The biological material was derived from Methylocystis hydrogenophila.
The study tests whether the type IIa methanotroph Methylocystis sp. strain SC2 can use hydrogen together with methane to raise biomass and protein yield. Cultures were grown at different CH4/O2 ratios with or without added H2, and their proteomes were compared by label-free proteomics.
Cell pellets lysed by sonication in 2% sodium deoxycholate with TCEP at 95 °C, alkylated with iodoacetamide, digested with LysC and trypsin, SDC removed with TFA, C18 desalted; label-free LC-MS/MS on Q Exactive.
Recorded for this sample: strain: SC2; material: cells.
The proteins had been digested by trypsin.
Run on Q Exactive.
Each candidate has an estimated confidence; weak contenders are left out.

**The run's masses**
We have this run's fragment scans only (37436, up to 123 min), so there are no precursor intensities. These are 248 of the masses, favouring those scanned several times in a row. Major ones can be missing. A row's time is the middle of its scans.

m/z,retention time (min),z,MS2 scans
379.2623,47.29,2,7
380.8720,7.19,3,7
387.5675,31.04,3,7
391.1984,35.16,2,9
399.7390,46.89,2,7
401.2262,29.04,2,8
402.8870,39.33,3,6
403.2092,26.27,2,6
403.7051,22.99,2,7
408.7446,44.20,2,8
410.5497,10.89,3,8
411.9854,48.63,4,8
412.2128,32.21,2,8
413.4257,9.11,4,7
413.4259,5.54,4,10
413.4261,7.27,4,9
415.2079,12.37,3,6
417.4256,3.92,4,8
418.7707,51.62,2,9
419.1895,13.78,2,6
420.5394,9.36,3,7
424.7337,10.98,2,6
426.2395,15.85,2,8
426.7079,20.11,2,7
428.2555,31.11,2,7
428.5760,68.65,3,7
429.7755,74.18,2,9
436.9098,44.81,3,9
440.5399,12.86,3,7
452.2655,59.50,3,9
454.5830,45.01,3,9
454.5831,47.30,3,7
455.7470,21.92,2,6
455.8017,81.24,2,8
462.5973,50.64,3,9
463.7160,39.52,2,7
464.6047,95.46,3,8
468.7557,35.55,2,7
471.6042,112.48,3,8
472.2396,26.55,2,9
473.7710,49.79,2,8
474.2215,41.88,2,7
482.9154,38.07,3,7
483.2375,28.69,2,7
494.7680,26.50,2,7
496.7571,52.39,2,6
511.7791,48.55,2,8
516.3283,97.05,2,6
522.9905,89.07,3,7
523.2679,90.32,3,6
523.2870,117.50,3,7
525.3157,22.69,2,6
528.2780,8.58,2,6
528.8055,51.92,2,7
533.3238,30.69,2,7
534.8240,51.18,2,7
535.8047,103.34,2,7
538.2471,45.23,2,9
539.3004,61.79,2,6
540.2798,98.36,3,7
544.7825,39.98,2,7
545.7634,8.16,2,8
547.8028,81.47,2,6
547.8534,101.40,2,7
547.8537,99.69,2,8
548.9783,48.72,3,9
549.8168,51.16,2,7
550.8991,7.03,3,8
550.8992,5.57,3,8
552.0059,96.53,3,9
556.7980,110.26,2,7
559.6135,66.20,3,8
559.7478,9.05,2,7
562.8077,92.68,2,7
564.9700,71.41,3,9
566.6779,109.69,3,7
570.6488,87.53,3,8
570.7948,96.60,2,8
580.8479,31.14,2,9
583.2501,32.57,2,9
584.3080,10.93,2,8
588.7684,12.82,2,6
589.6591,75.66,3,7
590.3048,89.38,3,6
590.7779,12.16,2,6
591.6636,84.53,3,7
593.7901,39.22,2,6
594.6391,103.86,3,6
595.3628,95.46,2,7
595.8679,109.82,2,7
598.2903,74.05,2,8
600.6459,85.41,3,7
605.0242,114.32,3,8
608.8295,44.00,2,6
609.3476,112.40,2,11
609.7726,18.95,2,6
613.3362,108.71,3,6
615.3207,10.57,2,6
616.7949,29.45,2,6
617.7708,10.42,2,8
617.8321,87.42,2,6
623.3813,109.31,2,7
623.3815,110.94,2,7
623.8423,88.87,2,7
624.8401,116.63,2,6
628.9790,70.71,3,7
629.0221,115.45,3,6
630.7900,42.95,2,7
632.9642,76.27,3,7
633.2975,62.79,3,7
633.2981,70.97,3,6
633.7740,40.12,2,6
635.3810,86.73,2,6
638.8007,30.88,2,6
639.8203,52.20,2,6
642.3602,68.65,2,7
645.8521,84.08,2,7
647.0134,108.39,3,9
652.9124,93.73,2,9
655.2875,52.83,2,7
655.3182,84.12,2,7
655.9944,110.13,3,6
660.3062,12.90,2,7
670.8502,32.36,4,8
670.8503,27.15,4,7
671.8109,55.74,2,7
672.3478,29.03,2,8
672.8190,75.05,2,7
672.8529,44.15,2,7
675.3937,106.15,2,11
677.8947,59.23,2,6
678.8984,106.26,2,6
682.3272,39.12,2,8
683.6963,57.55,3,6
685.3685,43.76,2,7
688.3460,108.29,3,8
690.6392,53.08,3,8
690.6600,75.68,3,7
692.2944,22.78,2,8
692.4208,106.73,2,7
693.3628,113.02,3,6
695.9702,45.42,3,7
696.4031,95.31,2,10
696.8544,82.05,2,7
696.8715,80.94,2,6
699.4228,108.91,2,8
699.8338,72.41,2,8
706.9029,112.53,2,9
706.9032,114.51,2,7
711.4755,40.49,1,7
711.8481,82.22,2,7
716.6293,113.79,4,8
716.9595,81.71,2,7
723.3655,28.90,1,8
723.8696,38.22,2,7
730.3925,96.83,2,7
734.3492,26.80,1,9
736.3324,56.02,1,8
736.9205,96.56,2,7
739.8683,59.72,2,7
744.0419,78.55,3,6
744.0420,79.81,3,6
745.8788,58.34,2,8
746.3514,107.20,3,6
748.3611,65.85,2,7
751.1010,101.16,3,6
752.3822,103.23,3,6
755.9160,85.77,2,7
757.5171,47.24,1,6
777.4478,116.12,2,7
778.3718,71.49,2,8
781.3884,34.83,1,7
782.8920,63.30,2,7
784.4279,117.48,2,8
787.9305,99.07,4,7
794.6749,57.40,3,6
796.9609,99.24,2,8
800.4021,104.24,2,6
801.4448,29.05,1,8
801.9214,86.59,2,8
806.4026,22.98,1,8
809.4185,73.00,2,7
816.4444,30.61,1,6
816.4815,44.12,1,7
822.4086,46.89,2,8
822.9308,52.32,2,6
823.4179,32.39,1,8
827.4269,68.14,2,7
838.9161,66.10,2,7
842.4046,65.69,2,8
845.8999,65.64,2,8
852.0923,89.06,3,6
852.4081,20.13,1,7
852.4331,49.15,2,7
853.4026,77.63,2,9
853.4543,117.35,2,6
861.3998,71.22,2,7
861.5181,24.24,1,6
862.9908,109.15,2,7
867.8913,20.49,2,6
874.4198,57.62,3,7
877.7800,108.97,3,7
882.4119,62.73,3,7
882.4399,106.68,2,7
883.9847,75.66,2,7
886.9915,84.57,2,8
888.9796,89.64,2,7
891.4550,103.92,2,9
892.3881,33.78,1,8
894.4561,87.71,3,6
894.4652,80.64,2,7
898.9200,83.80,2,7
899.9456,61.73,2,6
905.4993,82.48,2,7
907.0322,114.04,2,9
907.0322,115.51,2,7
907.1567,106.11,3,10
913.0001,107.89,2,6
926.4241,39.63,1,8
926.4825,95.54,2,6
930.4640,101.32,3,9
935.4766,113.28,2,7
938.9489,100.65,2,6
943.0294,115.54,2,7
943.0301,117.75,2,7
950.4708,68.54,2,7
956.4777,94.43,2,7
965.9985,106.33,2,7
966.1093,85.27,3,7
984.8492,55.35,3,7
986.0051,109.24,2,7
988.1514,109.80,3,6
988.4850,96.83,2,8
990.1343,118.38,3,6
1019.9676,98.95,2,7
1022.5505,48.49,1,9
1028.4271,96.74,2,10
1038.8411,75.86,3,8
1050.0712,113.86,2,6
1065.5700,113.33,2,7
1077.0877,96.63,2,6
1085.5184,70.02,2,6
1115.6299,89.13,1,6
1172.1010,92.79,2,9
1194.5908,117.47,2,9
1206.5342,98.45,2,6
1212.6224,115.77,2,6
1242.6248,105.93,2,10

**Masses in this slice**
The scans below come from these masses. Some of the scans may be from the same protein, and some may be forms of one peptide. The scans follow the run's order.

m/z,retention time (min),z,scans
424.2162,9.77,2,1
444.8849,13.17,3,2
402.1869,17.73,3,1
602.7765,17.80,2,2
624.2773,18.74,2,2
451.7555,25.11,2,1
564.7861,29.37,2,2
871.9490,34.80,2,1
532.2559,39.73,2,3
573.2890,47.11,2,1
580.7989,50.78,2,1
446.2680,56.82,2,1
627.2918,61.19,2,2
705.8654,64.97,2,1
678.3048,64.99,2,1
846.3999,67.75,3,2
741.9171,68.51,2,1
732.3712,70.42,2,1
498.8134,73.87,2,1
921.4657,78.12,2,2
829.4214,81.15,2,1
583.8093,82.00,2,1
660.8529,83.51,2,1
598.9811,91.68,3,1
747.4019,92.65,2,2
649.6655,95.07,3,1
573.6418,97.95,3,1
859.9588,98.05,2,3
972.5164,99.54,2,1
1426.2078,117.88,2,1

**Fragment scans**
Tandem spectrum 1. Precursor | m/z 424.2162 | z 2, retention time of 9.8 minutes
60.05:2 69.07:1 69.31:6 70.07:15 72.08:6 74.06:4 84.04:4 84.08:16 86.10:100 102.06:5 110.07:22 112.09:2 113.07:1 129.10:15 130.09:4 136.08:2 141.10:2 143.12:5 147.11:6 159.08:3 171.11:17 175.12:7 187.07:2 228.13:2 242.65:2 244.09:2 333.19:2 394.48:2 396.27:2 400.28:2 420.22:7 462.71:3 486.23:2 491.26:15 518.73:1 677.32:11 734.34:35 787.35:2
Call: IGGEASASR
Posterior probability: 0.99
Alternative assignments: none
Source protein: Plasmid stabilization protein (F7D13_10970, A0ABX6EKD0, Methylocystis rosea)
Peak identities: y1 = 175.12, y3 = 333.19, y4 = 420.22, y5 = 491.26, y7 = 677.32, y8 = 734.34, b2 = 171.11, b3 = 228.13, a2 = 143.12, int. AS = 159.08, int. GE = 187.07, int. GGE = 244.09, Imm-S = 60.05, Imm-E-H2O = 84.04, Imm-L/I = 86.10, Imm-E = 102.06, Imm-R-NH3 = 112.09

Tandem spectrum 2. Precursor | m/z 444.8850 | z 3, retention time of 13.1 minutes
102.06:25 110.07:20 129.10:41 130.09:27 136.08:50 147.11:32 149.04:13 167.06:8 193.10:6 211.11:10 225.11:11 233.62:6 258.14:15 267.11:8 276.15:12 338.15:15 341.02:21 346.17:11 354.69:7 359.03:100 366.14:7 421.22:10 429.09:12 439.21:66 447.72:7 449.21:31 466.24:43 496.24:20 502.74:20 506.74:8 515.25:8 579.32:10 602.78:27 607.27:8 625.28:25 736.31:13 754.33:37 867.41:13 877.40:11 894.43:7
Call: KAEHIEEGYEK
Posterior probability: 0.99
Alternative assignments: none
Source protein: Plasmid stabilization protein (F7D13_10970, A0ABX6EKD0, Methylocystis rosea)
Peak identities: y1 = 147.11, y2 = 276.15, y4 = 496.24, y5 = 625.28, y6 = 754.33, y7 = 867.41, y8 2+ = 502.74, y10 2+ = 602.78, b4 = 466.24, b4 2+ = 233.62, b5 = 579.32, b6 2+ = 354.69, b8 = 894.43, b8 2+ = 447.72, y1-H2O = 129.10, y1-NH3 = 130.09, y2-H2O = 258.14, y5-H2O = 607.27, y6-H2O = 736.31, b4-NH3 = 449.21, b4-NH3 2+ = 225.11, b6-NH3 2+ = 346.17, b8-NH3 = 877.40, parent-NH3 3+ = 439.21, int. EH = 267.11, int. AEH = 338.15, Imm-E = 102.06, Imm-H = 110.07, Imm-Y = 136.08

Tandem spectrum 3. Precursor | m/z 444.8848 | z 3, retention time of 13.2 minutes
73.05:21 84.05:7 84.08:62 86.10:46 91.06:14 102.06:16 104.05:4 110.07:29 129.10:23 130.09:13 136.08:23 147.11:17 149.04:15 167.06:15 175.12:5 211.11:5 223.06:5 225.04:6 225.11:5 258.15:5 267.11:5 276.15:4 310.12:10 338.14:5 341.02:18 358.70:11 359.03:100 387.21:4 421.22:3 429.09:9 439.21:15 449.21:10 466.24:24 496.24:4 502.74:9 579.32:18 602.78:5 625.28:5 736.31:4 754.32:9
Same precursor as scan 2 and at about the same time. The peaks in common include that scan's b5, y1, y2, y4, y5, y6, y8 2+ and y10 2+.
Call: KAEHIEEGYEK
Posterior probability: 0.99
Alternative assignments: none
Source protein: Plasmid stabilization protein (F7D13_10970, A0ABX6EKD0, Methylocystis rosea)
Peak identities: y1 = 147.11, y2 = 276.15, y4 = 496.24, y5 = 625.28, y6 = 754.32, y8 2+ = 502.74, y10 2+ = 602.78, b4 = 466.24, b5 = 579.32, y1-H2O = 129.10, y1-NH3 = 130.09, y2-H2O = 258.15, y6-H2O = 736.31, b4-NH3 = 449.21, b4-NH3 2+ = 225.11, int. EH = 267.11, int. AEH = 338.14, Imm-E-H2O = 84.05, Imm-K-NH3 = 84.08, Imm-L/I = 86.10, Imm-E = 102.06, Imm-H = 110.07, Imm-Y = 136.08

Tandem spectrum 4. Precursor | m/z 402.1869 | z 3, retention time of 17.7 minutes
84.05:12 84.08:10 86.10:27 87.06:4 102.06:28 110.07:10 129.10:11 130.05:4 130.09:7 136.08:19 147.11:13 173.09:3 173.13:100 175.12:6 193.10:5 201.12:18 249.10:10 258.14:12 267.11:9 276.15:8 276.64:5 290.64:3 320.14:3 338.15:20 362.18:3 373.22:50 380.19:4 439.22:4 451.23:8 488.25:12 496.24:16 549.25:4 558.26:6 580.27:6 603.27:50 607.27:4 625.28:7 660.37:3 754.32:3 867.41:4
Relative to scan 3, the neutral mass is about 128.09 Da lighter. Shared peaks include scan 3's y1, y2, y4, y5 and y6. Moved by the same mass: scan 3's b4 to 338.15 (b3 here), b5 to 451.23 (b4 here).
Call: AEHIEEGYEK
Posterior probability: 0.99
Alternative assignments: none
Source protein: Plasmid stabilization protein (F7D13_10970, A0ABX6EKD0, Methylocystis rosea)
Peak identities: y1 = 147.11, y2 = 276.15, y3 = 439.22, y4 = 496.24, y5 = 625.28, y6 = 754.32, y7 = 867.41, b3 = 338.15, b4 = 451.23, b5 = 580.27, b5 2+ = 290.64, y1-H2O = 129.10, y1-NH3 = 130.09, y2-H2O = 258.14, y5-H2O = 607.27, y9-H2O 2+ = 558.26, b3-H2O = 320.14, a2 = 173.09, int. EHI-H2O = 362.18, int. EHI = 380.19, Imm-E-H2O = 84.05, Imm-K-NH3 = 84.08, Imm-L/I = 86.10, Imm-E = 102.06, Imm-H = 110.07, Imm-Y = 136.08

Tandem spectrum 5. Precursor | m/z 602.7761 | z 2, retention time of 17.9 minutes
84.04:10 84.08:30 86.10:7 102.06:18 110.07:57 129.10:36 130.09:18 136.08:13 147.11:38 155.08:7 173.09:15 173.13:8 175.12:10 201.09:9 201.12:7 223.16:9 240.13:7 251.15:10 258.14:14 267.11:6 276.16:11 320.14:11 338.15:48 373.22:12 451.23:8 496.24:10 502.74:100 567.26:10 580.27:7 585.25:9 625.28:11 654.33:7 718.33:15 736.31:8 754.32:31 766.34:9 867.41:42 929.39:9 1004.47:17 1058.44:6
Same neutral mass as scan 4, in a different charge state and at about the same time. Shared peaks include that scan's b4, b5, y1, y2, y4, y5, y6 and y7.
Call: AEHIEEGYEK
Posterior probability: 0.99
Alternative assignments: none
Source protein: Plasmid stabilization protein (F7D13_10970, A0ABX6EKD0, Methylocystis rosea)
Peak identities: y1 = 147.11, y2 = 276.16, y4 = 496.24, y5 = 625.28, y6 = 754.32, y7 = 867.41, y8 = 1004.47, y8 2+ = 502.74, y9 2+ = 567.26, b2 = 201.09, b3 = 338.15, b4 = 451.23, b5 = 580.27, b7 = 766.34, b8 = 929.39, b9 = 1058.44, y1-H2O = 129.10, y1-NH3 = 130.09, y2-H2O = 258.14, y6-H2O = 736.31, b3-H2O = 320.14, a2 = 173.09, int. HI-CO = 223.16, int. HI = 251.15, int. EH = 267.11, Imm-E-H2O = 84.04, Imm-K-NH3 = 84.08, Imm-L/I = 86.10, Imm-E = 102.06, Imm-H = 110.07, Imm-Y = 136.08

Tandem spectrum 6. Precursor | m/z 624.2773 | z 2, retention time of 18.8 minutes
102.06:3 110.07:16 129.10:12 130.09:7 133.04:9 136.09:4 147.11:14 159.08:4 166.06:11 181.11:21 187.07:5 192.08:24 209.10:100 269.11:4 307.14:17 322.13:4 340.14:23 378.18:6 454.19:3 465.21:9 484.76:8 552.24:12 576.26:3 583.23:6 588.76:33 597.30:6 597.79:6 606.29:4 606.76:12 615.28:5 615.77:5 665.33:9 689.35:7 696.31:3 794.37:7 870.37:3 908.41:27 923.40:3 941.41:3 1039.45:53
Call: unassigned

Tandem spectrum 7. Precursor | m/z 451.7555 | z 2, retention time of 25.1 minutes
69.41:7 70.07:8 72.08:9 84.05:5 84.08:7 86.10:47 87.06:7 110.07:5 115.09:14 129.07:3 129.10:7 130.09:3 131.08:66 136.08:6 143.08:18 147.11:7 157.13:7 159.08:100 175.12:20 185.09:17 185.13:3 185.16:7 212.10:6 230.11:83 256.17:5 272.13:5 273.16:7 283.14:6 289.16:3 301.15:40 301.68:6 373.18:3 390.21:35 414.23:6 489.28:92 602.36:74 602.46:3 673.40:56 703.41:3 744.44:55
Call: SAAAIVTNR
Posterior probability: 0.99
Alternative assignments: none
Source protein: Phosphoenolpyruvate synthase (ppsA, A0ABX6EJI6, Methylocystis rosea)
Peak identities: y1 = 175.12, y2 = 289.16, y3 = 390.21, y4 = 489.28, y5 = 602.36, y5 2+ = 301.68, y6 = 673.40, y7 = 744.44, b2 = 159.08, b3 = 230.11, b4 = 301.15, b5 = 414.23, y2-NH3 = 272.13, y3-NH3 = 373.18, b3-H2O = 212.10, b4-H2O = 283.14, a2 = 131.08, a4 = 273.16, int. AA-CO = 115.09, int. AA = 143.08, int. AI-CO = 157.13, int. AI = 185.13, int. AAI = 256.17, Imm-V = 72.08, Imm-L/I = 86.10, Imm-N = 87.06

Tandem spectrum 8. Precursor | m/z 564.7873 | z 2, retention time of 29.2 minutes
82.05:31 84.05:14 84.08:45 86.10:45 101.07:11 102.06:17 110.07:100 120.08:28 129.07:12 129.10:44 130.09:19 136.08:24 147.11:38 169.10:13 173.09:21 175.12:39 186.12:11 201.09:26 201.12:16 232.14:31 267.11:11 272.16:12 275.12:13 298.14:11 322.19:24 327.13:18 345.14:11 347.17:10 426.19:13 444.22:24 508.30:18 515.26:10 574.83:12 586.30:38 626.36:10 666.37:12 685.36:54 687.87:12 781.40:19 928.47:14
Call: GADTVVAAPDGR
Posterior probability: 0.99
Alternative assignments: none
Source protein: Bifunctional NAD(P)H-hydrate repair enzyme (nnrD, A0A3G8M5Z7, Methylocystis rosea)
Peak identities: y1 = 175.12, y2 = 232.14, y3 = 347.17, y4 = 444.22, y5 = 515.26, y6 = 586.30, b2 = 129.07, b4 = 345.14, b4-H2O = 327.13, a2 = 101.07

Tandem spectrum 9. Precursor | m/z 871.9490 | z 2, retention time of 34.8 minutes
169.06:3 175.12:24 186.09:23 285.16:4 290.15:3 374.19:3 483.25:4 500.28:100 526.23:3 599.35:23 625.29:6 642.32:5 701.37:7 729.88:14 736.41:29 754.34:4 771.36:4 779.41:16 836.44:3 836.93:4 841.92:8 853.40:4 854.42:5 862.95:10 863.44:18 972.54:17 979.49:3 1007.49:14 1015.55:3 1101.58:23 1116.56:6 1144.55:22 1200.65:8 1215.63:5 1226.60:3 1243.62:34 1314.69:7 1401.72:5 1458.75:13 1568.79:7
Call: none found

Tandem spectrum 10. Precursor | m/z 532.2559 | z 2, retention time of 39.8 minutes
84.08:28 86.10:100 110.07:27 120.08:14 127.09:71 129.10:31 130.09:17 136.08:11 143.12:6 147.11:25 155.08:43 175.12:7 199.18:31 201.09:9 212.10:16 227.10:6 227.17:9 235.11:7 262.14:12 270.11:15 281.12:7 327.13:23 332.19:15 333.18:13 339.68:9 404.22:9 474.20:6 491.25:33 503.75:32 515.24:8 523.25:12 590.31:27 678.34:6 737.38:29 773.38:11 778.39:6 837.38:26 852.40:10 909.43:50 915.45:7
Call: GPGDFVSAADK
Posterior probability: 0.99
Alternative assignments: none
Source protein: Inositol-1-monophosphatase (F7D13_15490, A0ABX6EKJ7, Methylocystis rosea)
Peak identities: y1 = 147.11, y2 = 262.14, y3 = 333.18, y4 = 404.22, y5 = 491.25, y6 = 590.31, y7 = 737.38, y9 = 909.43, y10 2+ = 503.75, b2 = 155.08, b3 = 212.10, b4 = 327.13, b5 = 474.20, y1-H2O = 129.10, y1-NH3 = 130.09, a2 = 127.09, parent-H2O 2+ = 523.25, int. PGD = 270.11, Imm-K-NH3 = 84.08, Imm-F = 120.08

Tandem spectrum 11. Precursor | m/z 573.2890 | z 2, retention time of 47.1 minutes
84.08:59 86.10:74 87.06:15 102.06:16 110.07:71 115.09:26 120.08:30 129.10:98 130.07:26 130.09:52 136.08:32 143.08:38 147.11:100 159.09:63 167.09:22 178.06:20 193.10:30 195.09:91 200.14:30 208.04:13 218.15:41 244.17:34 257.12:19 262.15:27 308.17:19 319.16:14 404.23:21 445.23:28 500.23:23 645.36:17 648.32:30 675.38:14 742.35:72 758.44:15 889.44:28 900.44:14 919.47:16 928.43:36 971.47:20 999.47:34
Call: RPMDIEWAK
Posterior probability: 0.95
Alternative assignments: none
Source protein: Phosphoenolpyruvate synthase (ppsA, A0ABX6EJI6, Methylocystis rosea)
Peak identities: y1 = 147.11, y2 = 218.15, y3 = 404.23, b4 = 500.23, b6 = 742.35, b7 = 928.43, b8 = 999.47, y1-H2O = 129.10, y1-NH3 = 130.09, y2-H2O = 200.14, a7 = 900.44, a8 = 971.47, Imm-K-NH3 = 84.08, Imm-L/I = 86.10, Imm-E = 102.06, Imm-W = 159.09

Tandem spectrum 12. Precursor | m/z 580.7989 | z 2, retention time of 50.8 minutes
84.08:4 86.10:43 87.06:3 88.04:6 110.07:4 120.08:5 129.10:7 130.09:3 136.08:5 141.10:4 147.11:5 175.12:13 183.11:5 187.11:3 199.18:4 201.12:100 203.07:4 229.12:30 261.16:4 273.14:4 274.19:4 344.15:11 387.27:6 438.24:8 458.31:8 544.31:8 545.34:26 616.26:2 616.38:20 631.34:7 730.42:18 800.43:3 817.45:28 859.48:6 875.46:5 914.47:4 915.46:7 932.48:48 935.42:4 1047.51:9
Call: DLDSNASALVR
Posterior probability: 0.99
Alternative assignments: none
Source protein: Bifunctional NAD(P)H-hydrate repair enzyme (nnrD, A0A3G8M5Z7, Methylocystis rosea)
Peak identities: y1 = 175.12, y2 = 274.19, y3 = 387.27, y4 = 458.31, y5 = 545.34, y6 = 616.38, y7 = 730.42, y8 = 817.45, y9 = 932.48, b2 = 229.12, b3 = 344.15, b6 = 616.26, y8-NH3 = 800.43, y9-H2O = 914.47, y9-NH3 = 915.46, a1 = 88.04, a2 = 201.12, int. DS = 203.07, Imm-L/I = 86.10, Imm-N = 87.06

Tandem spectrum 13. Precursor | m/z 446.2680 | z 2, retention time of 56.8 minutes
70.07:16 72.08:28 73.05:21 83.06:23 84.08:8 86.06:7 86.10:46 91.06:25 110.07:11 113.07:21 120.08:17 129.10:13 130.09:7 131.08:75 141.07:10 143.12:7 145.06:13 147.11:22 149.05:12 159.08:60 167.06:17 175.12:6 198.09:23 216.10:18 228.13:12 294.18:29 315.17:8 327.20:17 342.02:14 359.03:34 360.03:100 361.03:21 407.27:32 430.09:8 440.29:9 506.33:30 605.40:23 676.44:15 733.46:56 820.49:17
Call: ASGAVVLFK
Posterior probability: 0.99
Alternative assignments: none
Source protein: Bifunctional NAD(P)H-hydrate repair enzyme (nnrD, A0A3G8M5Z7, Methylocystis rosea)
Peak identities: y1 = 147.11, y2 = 294.18, y3 = 407.27, y4 = 506.33, y5 = 605.40, y6 = 676.44, y7 = 733.46, y8 = 820.49, b2 = 159.08, b3 = 216.10, y1-H2O = 129.10, y1-NH3 = 130.09, b2-H2O = 141.07, b3-H2O = 198.09, a2 = 131.08, int. SG = 145.06, int. GAV = 228.13, int. SGAV = 315.17, int. GAVV = 327.20, Imm-V = 72.08, Imm-K-NH3 = 84.08, Imm-L/I = 86.10, Imm-F = 120.08

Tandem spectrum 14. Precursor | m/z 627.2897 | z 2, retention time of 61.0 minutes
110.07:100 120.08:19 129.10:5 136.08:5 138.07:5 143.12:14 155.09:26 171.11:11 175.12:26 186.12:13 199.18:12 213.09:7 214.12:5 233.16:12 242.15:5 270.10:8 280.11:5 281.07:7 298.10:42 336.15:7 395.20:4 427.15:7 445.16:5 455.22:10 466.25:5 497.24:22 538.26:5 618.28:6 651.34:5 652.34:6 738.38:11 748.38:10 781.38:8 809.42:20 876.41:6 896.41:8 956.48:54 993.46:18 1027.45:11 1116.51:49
Call: HC(cam)FASLFTDR
Posterior probability: 0.99
Alternative assignments: none
Source protein: Phosphoenolpyruvate synthase (ppsA, A0ABX6EJI6, Methylocystis rosea)
Peak identities: y1 = 175.12, y4 = 538.26, y5 = 651.34, y6 = 738.38, y7 = 809.42, y8 = 956.48, y9 = 1116.51, b2 = 298.10, b3 = 445.16, b3-H2O = 427.15, a2 = 270.10, parent-H2O 2+ = 618.28, Imm-H = 110.07, Imm-F = 120.08

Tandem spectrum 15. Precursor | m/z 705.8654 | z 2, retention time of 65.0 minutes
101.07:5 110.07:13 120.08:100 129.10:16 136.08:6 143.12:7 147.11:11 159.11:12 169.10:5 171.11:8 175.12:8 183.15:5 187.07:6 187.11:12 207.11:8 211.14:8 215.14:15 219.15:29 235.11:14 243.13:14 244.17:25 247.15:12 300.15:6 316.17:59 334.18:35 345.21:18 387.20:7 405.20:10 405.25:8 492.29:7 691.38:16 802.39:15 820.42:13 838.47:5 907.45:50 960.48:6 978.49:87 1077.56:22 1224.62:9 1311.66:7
Call: VSFVASEAQFTPK
Posterior probability: 0.99
Alternative assignments: none
Source protein: HlyD family efflux transporter periplasmic adaptor subunit (EHO51_17795, A0A3G8MAT1, Methylocystis rosea)
Peak identities: y1 = 147.11, y2 = 244.17, y3 = 345.21, y4 = 492.29, y6 = 691.38, y7 = 820.42, y8 = 907.45, y9 = 978.49, y10 = 1077.56, y11 = 1224.62, y12 = 1311.66, b2 = 187.11, b3 = 334.18, y1-H2O = 129.10, y9-H2O = 960.48, b2-H2O = 169.10, b3-H2O = 316.17, a2 = 159.11, int. VA-CO = 143.12, int. VA = 171.11, int. SF-CO = 207.11, int. FV-CO = 219.15, int. SF = 235.11, int. FV = 247.15, Imm-Q = 101.07, Imm-F = 120.08

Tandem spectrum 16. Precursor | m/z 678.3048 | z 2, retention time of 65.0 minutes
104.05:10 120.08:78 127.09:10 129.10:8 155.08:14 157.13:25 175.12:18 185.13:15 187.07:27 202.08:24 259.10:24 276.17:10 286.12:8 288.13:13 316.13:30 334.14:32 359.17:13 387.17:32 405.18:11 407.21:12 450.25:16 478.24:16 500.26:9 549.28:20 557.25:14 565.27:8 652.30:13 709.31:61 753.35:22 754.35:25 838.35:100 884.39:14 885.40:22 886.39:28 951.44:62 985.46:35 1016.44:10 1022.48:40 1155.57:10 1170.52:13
Call: EGFALEC(cam)AAMTR
Posterior probability: 0.99
Alternative assignments: none
Source protein: Phosphoenolpyruvate synthase (ppsA, A0ABX6EJI6, Methylocystis rosea)
Peak identities: y1 = 175.12, y2 = 276.17, y3 = 407.21, y4 = 478.24, y5 = 549.28, y6 = 709.31, y7 = 838.35, y8 = 951.44, y9 = 1022.48, b2 = 187.07, b3 = 334.14, b4 = 405.18, b3-H2O = 316.13, b4-H2O = 387.17, b5-H2O = 500.26, int. AL-CO = 157.13, int. AL = 185.13, Imm-M = 104.05, Imm-F = 120.08

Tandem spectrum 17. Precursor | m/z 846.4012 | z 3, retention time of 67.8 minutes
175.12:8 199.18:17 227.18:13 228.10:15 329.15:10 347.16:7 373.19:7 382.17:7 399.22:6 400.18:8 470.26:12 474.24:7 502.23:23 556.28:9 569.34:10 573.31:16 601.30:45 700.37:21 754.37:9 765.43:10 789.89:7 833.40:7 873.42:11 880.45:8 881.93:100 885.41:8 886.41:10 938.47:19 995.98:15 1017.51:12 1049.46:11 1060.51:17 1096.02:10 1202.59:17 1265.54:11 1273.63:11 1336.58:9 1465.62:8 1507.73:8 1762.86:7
Call: SSATAEDLPSASFAGQHDTYLNVR
Posterior probability: 0.99
Alternative assignments: none
Source protein: Phosphoenolpyruvate synthase (ppsA, A0ABX6EJI6, Methylocystis rosea)
Peak identities: y1 = 175.12, y6 = 765.43, y7 = 880.45, y8 = 1017.51, y10 = 1202.59, y11 = 1273.63, y13 = 1507.73, y13 2+ = 754.37, y14 2+ = 789.89, y15 2+ = 833.40, y16 = 1762.86, y16 2+ = 881.93, y17 2+ = 938.47, y18 2+ = 995.98, y19 2+ = 1060.51, y20 2+ = 1096.02, b4 = 347.16, y16-NH3 2+ = 873.42, b3-H2O = 228.10, b4-H2O = 329.15, b5-H2O = 400.18

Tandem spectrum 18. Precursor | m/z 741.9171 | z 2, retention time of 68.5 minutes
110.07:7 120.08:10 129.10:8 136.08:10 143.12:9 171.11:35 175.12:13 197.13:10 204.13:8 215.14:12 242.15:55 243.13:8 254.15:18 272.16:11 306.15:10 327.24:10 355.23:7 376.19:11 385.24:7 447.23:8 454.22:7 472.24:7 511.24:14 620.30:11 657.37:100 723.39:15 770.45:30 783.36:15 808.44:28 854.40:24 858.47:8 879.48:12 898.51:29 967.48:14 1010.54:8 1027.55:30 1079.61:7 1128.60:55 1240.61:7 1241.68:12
Call: VAALTEQLPLASNR
Posterior probability: 0.99
Alternative assignments: none
Source protein: GMC family oxidoreductase (F7D13_06655, A0ABX6EG25, Methylocystis rosea)
Peak identities: y1 = 175.12, y3 = 376.19, y4 = 447.23, y6 = 657.37, y7 = 770.45, y8 = 898.51, y9 = 1027.55, y10 = 1128.60, y11 = 1241.68, b2 = 171.11, b3 = 242.15, b4 = 355.23, a2 = 143.12, a4 = 327.24, int. LT-H2O = 197.13, int. LT = 215.14, int. LAS-H2O = 254.15, int. LAS = 272.16, int. LTEQ = 472.24

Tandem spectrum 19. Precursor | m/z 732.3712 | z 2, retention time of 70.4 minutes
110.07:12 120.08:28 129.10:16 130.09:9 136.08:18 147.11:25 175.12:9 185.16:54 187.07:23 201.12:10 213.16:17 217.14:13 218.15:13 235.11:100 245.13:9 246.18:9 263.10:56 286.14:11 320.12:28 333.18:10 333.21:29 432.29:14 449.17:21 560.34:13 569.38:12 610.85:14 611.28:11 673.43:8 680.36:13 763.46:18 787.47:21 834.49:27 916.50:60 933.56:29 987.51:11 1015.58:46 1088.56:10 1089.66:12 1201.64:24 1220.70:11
Call: DFGEVENLQVSVK
Posterior probability: 0.99
Alternative assignments: none
Source protein: Inositol-1-monophosphatase (F7D13_15490, A0ABX6EKJ7, Methylocystis rosea)
Peak identities: y1 = 147.11, y2 = 246.18, y3 = 333.21, y5 = 560.34, y6 = 673.43, y7 = 787.47, y8 = 916.50, y9 = 1015.58, y11 = 1201.64, b2 = 263.10, b3 = 320.12, b4 = 449.17, y1-H2O = 129.10, y1-NH3 = 130.09, a2 = 235.11, int. GE = 187.07, int. GEV = 286.14, Imm-F = 120.08
Probable second peptide in the scan: LMMGVVAGHPILAR (2+), giving y1 = 175.12, b2 = 245.13, y5 = 569.38, y7 = 763.46, y8 = 834.49, y9 = 933.56, y12 = 1220.70

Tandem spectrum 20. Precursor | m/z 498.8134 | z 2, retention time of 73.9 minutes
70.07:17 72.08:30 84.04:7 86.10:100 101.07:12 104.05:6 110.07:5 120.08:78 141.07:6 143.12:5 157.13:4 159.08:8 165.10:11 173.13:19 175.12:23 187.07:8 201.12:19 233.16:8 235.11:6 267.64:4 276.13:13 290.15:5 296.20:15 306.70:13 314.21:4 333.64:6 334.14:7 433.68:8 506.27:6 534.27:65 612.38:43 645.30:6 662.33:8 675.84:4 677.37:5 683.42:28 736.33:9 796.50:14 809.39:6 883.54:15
Call: LSIAPNLLR
Posterior probability: 0.99
Alternative assignments: none
Source protein: HlyD family efflux transporter periplasmic adaptor subunit (EHO51_17795, A0A3G8MAT1, Methylocystis rosea)
Peak identities: y1 = 175.12, y5 = 612.38, y5 2+ = 306.70, y6 = 683.42, y7 = 796.50, y8 = 883.54, b2 = 201.12, b3 = 314.21, b3-H2O = 296.20, a2 = 173.13, Imm-P = 70.07, Imm-L/I = 86.10

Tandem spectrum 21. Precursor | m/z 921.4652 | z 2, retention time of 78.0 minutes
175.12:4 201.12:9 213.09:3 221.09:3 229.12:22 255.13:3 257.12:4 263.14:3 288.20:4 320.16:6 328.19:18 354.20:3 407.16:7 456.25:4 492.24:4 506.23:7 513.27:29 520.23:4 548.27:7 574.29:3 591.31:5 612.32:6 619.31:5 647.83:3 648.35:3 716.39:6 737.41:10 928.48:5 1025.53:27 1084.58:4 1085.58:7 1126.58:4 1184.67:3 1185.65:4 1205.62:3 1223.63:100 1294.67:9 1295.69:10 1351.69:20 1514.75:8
Call: DIVYGAPTPPDVEAEIR
Posterior probability: 0.99
Alternative assignments: none
Source protein: Phosphoenolpyruvate synthase (ppsA, A0ABX6EJI6, Methylocystis rosea)
Peak identities: y1 = 175.12, y2 = 288.20, y6 = 716.39, y8 = 928.48, y9 = 1025.53, y9 2+ = 513.27, y10 = 1126.58, y11 = 1223.63, y11 2+ = 612.32, y12 = 1294.67, y12 2+ = 647.83, y13 = 1351.69, y14 = 1514.75, b2 = 229.12, b3 = 328.19, b5 = 548.27, b6 = 619.31, y11-H2O = 1205.62, a2 = 201.12, a6 = 591.31, int. PD = 213.09, int. YG = 221.09, int. VY = 263.14, int. VYG = 320.16

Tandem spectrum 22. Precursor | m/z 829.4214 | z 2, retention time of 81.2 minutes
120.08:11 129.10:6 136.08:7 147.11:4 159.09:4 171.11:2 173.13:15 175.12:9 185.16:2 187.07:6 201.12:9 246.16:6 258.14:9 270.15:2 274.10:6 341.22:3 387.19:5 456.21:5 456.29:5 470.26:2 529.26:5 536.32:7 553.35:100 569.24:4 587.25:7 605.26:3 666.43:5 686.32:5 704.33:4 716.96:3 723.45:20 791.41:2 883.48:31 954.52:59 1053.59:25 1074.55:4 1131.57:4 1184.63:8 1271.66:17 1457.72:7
Call: SLGESMVAC(cam)GIPPLAR
Posterior probability: 0.99
Alternative assignments: none
Source protein: Inositol-1-monophosphatase (F7D13_15490, A0ABX6EKJ7, Methylocystis rosea)
Peak identities: y1 = 175.12, y2 = 246.16, y4 = 456.29, y5 = 553.35, y6 = 666.43, y7 = 723.45, y8 = 883.48, y9 = 954.52, y10 = 1053.59, y11 = 1184.63, y12 = 1271.66, y14 = 1457.72, b2 = 201.12, b3 = 258.14, b4 = 387.19, b6 = 605.26, b7 = 704.33, y5-NH3 = 536.32, b5-H2O = 456.21, b6-H2O = 587.25, b7-H2O = 686.32, a2 = 173.13, int. LG = 171.11, int. GE = 187.07, int. GES = 274.10

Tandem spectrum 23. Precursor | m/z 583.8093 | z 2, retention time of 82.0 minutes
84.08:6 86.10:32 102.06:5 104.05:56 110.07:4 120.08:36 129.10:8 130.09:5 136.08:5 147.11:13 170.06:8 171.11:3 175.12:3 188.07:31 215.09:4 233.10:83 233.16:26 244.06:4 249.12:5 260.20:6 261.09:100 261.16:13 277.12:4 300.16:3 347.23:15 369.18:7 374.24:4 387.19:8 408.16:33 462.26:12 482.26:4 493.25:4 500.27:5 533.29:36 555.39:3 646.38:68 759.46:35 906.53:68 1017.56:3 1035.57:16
Call: MEFIIADSIK
Posterior probability: 0.99
Alternative assignments: none
Source protein: Phosphoenolpyruvate synthase (ppsA, A0ABX6EJI6, Methylocystis rosea)
Peak identities: y1 = 147.11, y2 = 260.20, y3 = 347.23, y4 = 462.26, y5 = 533.29, y6 = 646.38, y7 = 759.46, y8 = 906.53, y9 = 1035.57, b2 = 261.09, b3 = 408.16, y1-H2O = 129.10, y1-NH3 = 130.09, y9-H2O = 1017.56, a2 = 233.10, int. FI-CO = 233.16, int. EF-CO = 249.12, int. FI = 261.16, int. EF = 277.12, int. IAD = 300.16, int. FII = 374.24, int. IADS = 387.19, Imm-K-NH3 = 84.08, Imm-L/I = 86.10, Imm-E = 102.06, Imm-M = 104.05, Imm-F = 120.08

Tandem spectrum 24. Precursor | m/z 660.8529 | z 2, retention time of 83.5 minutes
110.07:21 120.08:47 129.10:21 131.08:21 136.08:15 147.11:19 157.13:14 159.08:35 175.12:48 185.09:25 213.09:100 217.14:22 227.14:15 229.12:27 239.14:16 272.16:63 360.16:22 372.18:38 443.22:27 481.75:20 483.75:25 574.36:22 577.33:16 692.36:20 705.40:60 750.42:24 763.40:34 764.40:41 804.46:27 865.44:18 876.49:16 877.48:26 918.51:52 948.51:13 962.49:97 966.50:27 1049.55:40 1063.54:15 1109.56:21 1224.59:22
Call: SALMNVMTAAALK
Posterior probability: 0.99
Alternative assignments: none
Source protein: Inositol-1-monophosphatase (F7D13_15490, A0ABX6EKJ7, Methylocystis rosea)
Peak identities: y1 = 147.11, y6 = 574.36, y7 = 705.40, y8 = 804.46, y9 = 918.51, y10 = 1049.55, b2 = 159.08, b3 = 272.16, y1-H2O = 129.10, a2 = 131.08

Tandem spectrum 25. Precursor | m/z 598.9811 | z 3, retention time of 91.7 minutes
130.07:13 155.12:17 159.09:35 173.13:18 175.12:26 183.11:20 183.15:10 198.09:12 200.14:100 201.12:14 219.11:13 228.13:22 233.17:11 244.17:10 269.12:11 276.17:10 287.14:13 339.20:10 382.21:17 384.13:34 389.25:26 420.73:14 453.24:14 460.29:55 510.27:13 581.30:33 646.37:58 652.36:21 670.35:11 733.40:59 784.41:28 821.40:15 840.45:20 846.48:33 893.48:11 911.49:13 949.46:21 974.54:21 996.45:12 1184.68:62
Call: NLMDHPIQLSWALTR
Posterior probability: 0.99
Alternative assignments: none
Source protein: GMC family oxidoreductase (F7D13_06655, A0ABX6EG25, Methylocystis rosea)
Peak identities: y1 = 175.12, y2 = 276.17, y3 = 389.25, y4 = 460.29, y5 = 646.37, y6 = 733.40, y7 = 846.48, y8 = 974.54, y10 = 1184.68, y13 2+ = 784.41, b2 = 228.13, b7 = 821.40, b8 = 949.46, y11-H2O 2+ = 652.36, a2 = 200.14, int. LS-CO = 173.13, int. LS-H2O = 183.11, int. LS = 201.12, int. PIQ = 339.20, int. MDH = 384.13, Imm-W = 159.09

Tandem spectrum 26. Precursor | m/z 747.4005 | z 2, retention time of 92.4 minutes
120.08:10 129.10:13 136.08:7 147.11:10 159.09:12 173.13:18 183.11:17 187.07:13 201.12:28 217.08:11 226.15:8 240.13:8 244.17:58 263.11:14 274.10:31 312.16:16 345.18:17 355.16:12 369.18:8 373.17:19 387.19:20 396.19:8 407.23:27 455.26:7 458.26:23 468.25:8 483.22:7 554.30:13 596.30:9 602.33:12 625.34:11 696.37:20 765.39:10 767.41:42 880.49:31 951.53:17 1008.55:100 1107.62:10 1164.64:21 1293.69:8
Call: LSEGVGAIAAAFYPK
Posterior probability: 0.99
Alternative assignments: none
Source protein: a variant or close relative of Phosphoenolpyruvate synthase (ppsA, A0ABX6EJI6, Methylocystis rosea)
Peak identities: y1 = 147.11, y2 = 244.17, y3 = 407.23, y4 = 554.30, y5 = 625.34, y6 = 696.37, y7 = 767.41, y8 = 880.49, y9 = 951.53, y10 = 1008.55, y11 = 1107.62, y12 = 1164.64, y13 = 1293.69, b2 = 201.12, b4 = 387.19, y1-H2O = 129.10, y2-H2O = 226.15, b2-H2O = 183.11, b3-H2O = 312.16, b4-H2O = 369.18, b5-H2O = 468.25, b7-H2O = 596.30, a2 = 173.13, int. EG = 187.07, int. SE = 217.08, int. SEG = 274.10, int. SEGV = 373.17, Imm-F = 120.08, Imm-Y = 136.08

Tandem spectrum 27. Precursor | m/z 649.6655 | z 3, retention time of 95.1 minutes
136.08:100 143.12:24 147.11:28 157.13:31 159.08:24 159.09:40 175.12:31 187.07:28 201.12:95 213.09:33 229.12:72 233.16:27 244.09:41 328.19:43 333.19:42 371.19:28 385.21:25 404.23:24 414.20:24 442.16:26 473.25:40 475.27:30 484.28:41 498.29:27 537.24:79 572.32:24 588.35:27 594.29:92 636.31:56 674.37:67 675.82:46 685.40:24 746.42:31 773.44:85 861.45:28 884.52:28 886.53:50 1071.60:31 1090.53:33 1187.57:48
Call: LDIVGVYPDNESAVAAWK
Posterior probability: 0.98
Alternative assignments: none
Source protein: Inositol monophosphatase (LMG27198_16790, A0A9W6GTB8, Methylocystis echinoides)
Peak identities: y1 = 147.11, y2 = 333.19, y3 = 404.23, y4 = 475.27, y8 = 861.45, y10 = 1090.53, y11 = 1187.57, y11 2+ = 594.29, y12 2+ = 675.82, b2 = 229.12, b5 = 498.29, a2 = 201.12, int. SA = 159.08, int. PD = 213.09, int. NE = 244.09, int. DIV = 328.19, int. DIVG = 385.21, Imm-Y = 136.08, Imm-W = 159.09

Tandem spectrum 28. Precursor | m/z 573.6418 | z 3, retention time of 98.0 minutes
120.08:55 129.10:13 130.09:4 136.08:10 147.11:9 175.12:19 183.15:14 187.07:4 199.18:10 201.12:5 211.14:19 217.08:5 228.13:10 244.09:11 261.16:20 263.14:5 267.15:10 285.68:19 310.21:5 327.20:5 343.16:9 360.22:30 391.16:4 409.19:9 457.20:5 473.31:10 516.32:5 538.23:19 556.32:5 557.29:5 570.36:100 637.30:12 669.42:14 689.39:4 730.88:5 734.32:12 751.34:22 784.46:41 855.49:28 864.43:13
Call: FFNEVNIADVPLVGGK
Posterior probability: 0.99
Alternative assignments: none
Source protein: a variant or close relative of Phosphoenolpyruvate synthase (ppsA, A0ABX6EJI6, Methylocystis rosea)
Peak identities: y1 = 147.11, y3 = 261.16, y4 = 360.22, y5 = 473.31, y6 = 570.36, y6 2+ = 285.68, y7 = 669.42, y8 = 784.46, y9 = 855.49, b3 = 409.19, b4 = 538.23, b5 = 637.30, b6 = 751.34, b7 = 864.43, y1-H2O = 129.10, y1-NH3 = 130.09, b6-NH3 = 734.32, a2 = 267.15, int. PL-CO = 183.15, int. AD = 187.07, int. PL = 211.14, int. NI = 228.13, int. NE = 244.09, int. VPL = 310.21, int. VNI = 327.20, int. NEV = 343.16, int. FNE = 391.16, int. NEVN = 457.20, Imm-F = 120.08

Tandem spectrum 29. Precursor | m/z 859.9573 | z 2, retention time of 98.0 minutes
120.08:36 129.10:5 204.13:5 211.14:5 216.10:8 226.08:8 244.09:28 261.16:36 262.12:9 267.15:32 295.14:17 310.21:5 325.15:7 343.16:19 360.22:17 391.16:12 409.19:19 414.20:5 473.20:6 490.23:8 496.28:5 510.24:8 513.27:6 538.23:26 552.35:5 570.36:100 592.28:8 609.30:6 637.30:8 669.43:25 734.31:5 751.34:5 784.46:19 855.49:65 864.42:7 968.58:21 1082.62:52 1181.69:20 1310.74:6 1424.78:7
The same neutral mass as scan 28, in a different charge state and at about the same time. Recurring here: that scan's b6, b7, y3, y4, y6, y7, y8 and y9.
Call: FFNEVNIADVPLVGGK
Posterior probability: 0.99
Alternative assignments: none
Source protein: a variant or close relative of Phosphoenolpyruvate synthase (ppsA, A0ABX6EJI6, Methylocystis rosea)
Peak identities: y2 = 204.13, y3 = 261.16, y4 = 360.22, y6 = 570.36, y7 = 669.43, y8 = 784.46, y9 = 855.49, y10 = 968.58, y11 = 1082.62, y12 = 1181.69, y13 = 1310.74, y14 = 1424.78, b2 = 295.14, b3 = 409.19, b4 = 538.23, b5 = 637.30, b6 = 751.34, b7 = 864.42, y1-H2O = 129.10, b6-NH3 = 734.31, a2 = 267.15, a4 = 510.24, int. PL = 211.14, int. NE-CO = 216.10, int. NE-H2O = 226.08, int. NE = 244.09, int. FN = 262.12, int. VPL = 310.21, int. NEV-H2O = 325.15, int. NEV = 343.16, int. FNE = 391.16, int. NIAD = 414.20, int. FNEV = 490.23, Imm-F = 120.08

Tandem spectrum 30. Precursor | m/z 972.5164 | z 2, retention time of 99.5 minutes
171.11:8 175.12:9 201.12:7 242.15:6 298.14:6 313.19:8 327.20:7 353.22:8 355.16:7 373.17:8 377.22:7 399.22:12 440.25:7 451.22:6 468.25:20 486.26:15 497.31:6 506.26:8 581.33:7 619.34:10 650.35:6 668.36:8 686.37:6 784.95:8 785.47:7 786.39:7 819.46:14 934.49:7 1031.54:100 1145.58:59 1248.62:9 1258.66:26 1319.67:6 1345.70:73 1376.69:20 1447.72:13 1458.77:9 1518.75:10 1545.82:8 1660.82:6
Call: LGIDSISLNPDTVLQ(deam)TTR
Posterior probability: 0.99
Alternative assignments: none
Source protein: Phosphoenolpyruvate synthase (ppsA, A0ABX6EJI6, Methylocystis rosea)
Peak identities: y1 = 175.12, y3 = 377.22, y4 = 506.26, y5 = 619.34, y7 = 819.46, y8 = 934.49, y9 = 1031.54, y10 = 1145.58, y11 = 1258.66, y12 = 1345.70, y13 = 1458.77, y14 = 1545.82, y15 = 1660.82, b2 = 171.11, b4 = 399.22, b5 = 486.26, b7 = 686.37, b5-H2O = 468.25, b6-H2O = 581.33, b7-H2O = 668.36, int. SI = 201.12, int. GIDS = 373.17

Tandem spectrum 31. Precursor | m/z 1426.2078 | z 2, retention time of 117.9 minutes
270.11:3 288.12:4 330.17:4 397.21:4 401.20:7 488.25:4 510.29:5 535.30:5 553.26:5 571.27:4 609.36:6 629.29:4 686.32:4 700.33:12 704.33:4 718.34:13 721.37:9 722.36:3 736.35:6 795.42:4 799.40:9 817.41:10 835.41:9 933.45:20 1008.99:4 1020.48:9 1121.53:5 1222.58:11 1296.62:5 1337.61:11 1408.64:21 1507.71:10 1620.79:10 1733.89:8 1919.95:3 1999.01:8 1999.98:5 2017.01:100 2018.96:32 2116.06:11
Call: ASELSTFVPGEILVADTTSPDWGTVMK
Posterior probability: 0.99
Alternative assignments: none
Source protein: Phosphoenolpyruvate synthase (ppsA, A0ABX6EJI6, Methylocystis rosea)
Peak identities: y5 = 535.30, y6 = 721.37, y8 = 933.45, y9 = 1020.48, y10 = 1121.53, y11 = 1222.58, y12 = 1337.61, y13 = 1408.64, y14 = 1507.71, y15 = 1620.79, y16 = 1733.89, y18 = 1919.95, y19 = 2017.01, y19 2+ = 1008.99, y20 = 2116.06, b3 = 288.12, b4 = 401.20, b7 = 736.35, b8 = 835.41, y19-H2O = 1999.01, y19-NH3 = 1999.98, b3-H2O = 270.11, b6-H2O = 571.27, b7-H2O = 718.34, b8-H2O = 817.41, int. SEL = 330.17, int. PGEI = 397.21, int. PGEIL = 510.29, int. PGEILV = 609.36

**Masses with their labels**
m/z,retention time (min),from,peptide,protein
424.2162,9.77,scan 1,IGGEASASR,Plasmid stabilization protein (A0ABX6EKD0)
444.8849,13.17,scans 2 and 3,KAEHIEEGYEK,Plasmid stabilization protein (A0ABX6EKD0)
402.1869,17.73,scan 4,AEHIEEGYEK,Plasmid stabilization protein (A0ABX6EKD0)
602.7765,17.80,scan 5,AEHIEEGYEK,Plasmid stabilization protein (A0ABX6EKD0)
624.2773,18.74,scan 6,unknown,-
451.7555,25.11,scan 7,SAAAIVTNR,ppsA
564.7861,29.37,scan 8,GADTVVAAPDGR,nnrD
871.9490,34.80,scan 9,unknown,-
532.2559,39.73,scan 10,GPGDFVSAADK,Inositol-1-monophosphatase (A0ABX6EKJ7)
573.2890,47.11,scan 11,RPMDIEWAK,ppsA
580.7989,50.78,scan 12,DLDSNASALVR,nnrD
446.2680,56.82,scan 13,ASGAVVLFK,nnrD
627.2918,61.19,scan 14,HC(cam)FASLFTDR,ppsA
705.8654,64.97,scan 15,VSFVASEAQFTPK,HlyD family efflux transporter periplasmic adaptor subunit (A0A3G8MAT1)
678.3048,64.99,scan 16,EGFALEC(cam)AAMTR,ppsA
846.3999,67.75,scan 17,SSATAEDLPSASFAGQHDTYLNVR,ppsA
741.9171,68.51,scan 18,VAALTEQLPLASNR,GMC family oxidoreductase (A0ABX6EG25)
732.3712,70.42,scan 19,DFGEVENLQVSVK,Inositol-1-monophosphatase (A0ABX6EKJ7)
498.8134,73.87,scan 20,LSIAPNLLR,HlyD family efflux transporter periplasmic adaptor subunit (A0A3G8MAT1)
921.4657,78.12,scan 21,DIVYGAPTPPDVEAEIR,ppsA
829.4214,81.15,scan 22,SLGESMVAC(cam)GIPPLAR,Inositol-1-monophosphatase (A0ABX6EKJ7)
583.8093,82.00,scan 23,MEFIIADSIK,ppsA
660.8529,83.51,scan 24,SALMNVMTAAALK,Inositol-1-monophosphatase (A0ABX6EKJ7)
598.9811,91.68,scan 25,NLMDHPIQLSWALTR,GMC family oxidoreductase (A0ABX6EG25)
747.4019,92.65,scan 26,LSEGVGAIAAAFYPK,a variant or close relative of ppsA
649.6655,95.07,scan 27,LDIVGVYPDNESAVAAWK,Inositol monophosphatase (A0A9W6GTB8)
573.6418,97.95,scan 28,FFNEVNIADVPLVGGK,a variant or close relative of ppsA
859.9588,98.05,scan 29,FFNEVNIADVPLVGGK,a variant or close relative of ppsA
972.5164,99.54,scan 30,LGIDSISLNPDTVLQ(deam)TTR,ppsA
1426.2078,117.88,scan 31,ASELSTFVPGEILVADTTSPDWGTVMK,ppsA

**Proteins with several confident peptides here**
- Scans 1, 2, 3, 4 and 5: 3 peptides of Plasmid stabilization protein (F7D13_10970, A0ABX6EKD0, Methylocystis rosea). These scans cover residues 16-26 and 71-79 of its 103 residues.
- Scans 7, 11, 14, 16, 17, 21, 23, 26, 28, 29, 30 and 31: 11 peptides of Phosphoenolpyruvate synthase (ppsA, A0ABX6EJI6, Methylocystis rosea) or of its close relatives.
- Scans 8, 12 and 13: 3 peptides of Bifunctional NAD(P)H-hydrate repair enzyme (nnrD, A0A3G8M5Z7, Methylocystis rosea). These scans cover residues 135-145 and 414-434 of its 512 residues.
- Scans 10, 19, 22 and 24: 4 peptides of Inositol-1-monophosphatase (F7D13_15490, A0ABX6EKJ7, Methylocystis rosea). These scans cover residues 4-16, 24-47 and 149-164 of its 263 residues.
- Scans 15 and 20: 2 peptides of HlyD family efflux transporter periplasmic adaptor subunit (EHO51_17795, A0A3G8MAT1, Methylocystis rosea). These scans cover residues 267-279 and 296-304 of its 338 residues.
- Scans 18 and 25: 2 peptides of GMC family oxidoreductase (F7D13_06655, A0ABX6EG25, Methylocystis rosea). These scans cover residues 308-322 and 399-412 of its 537 residues.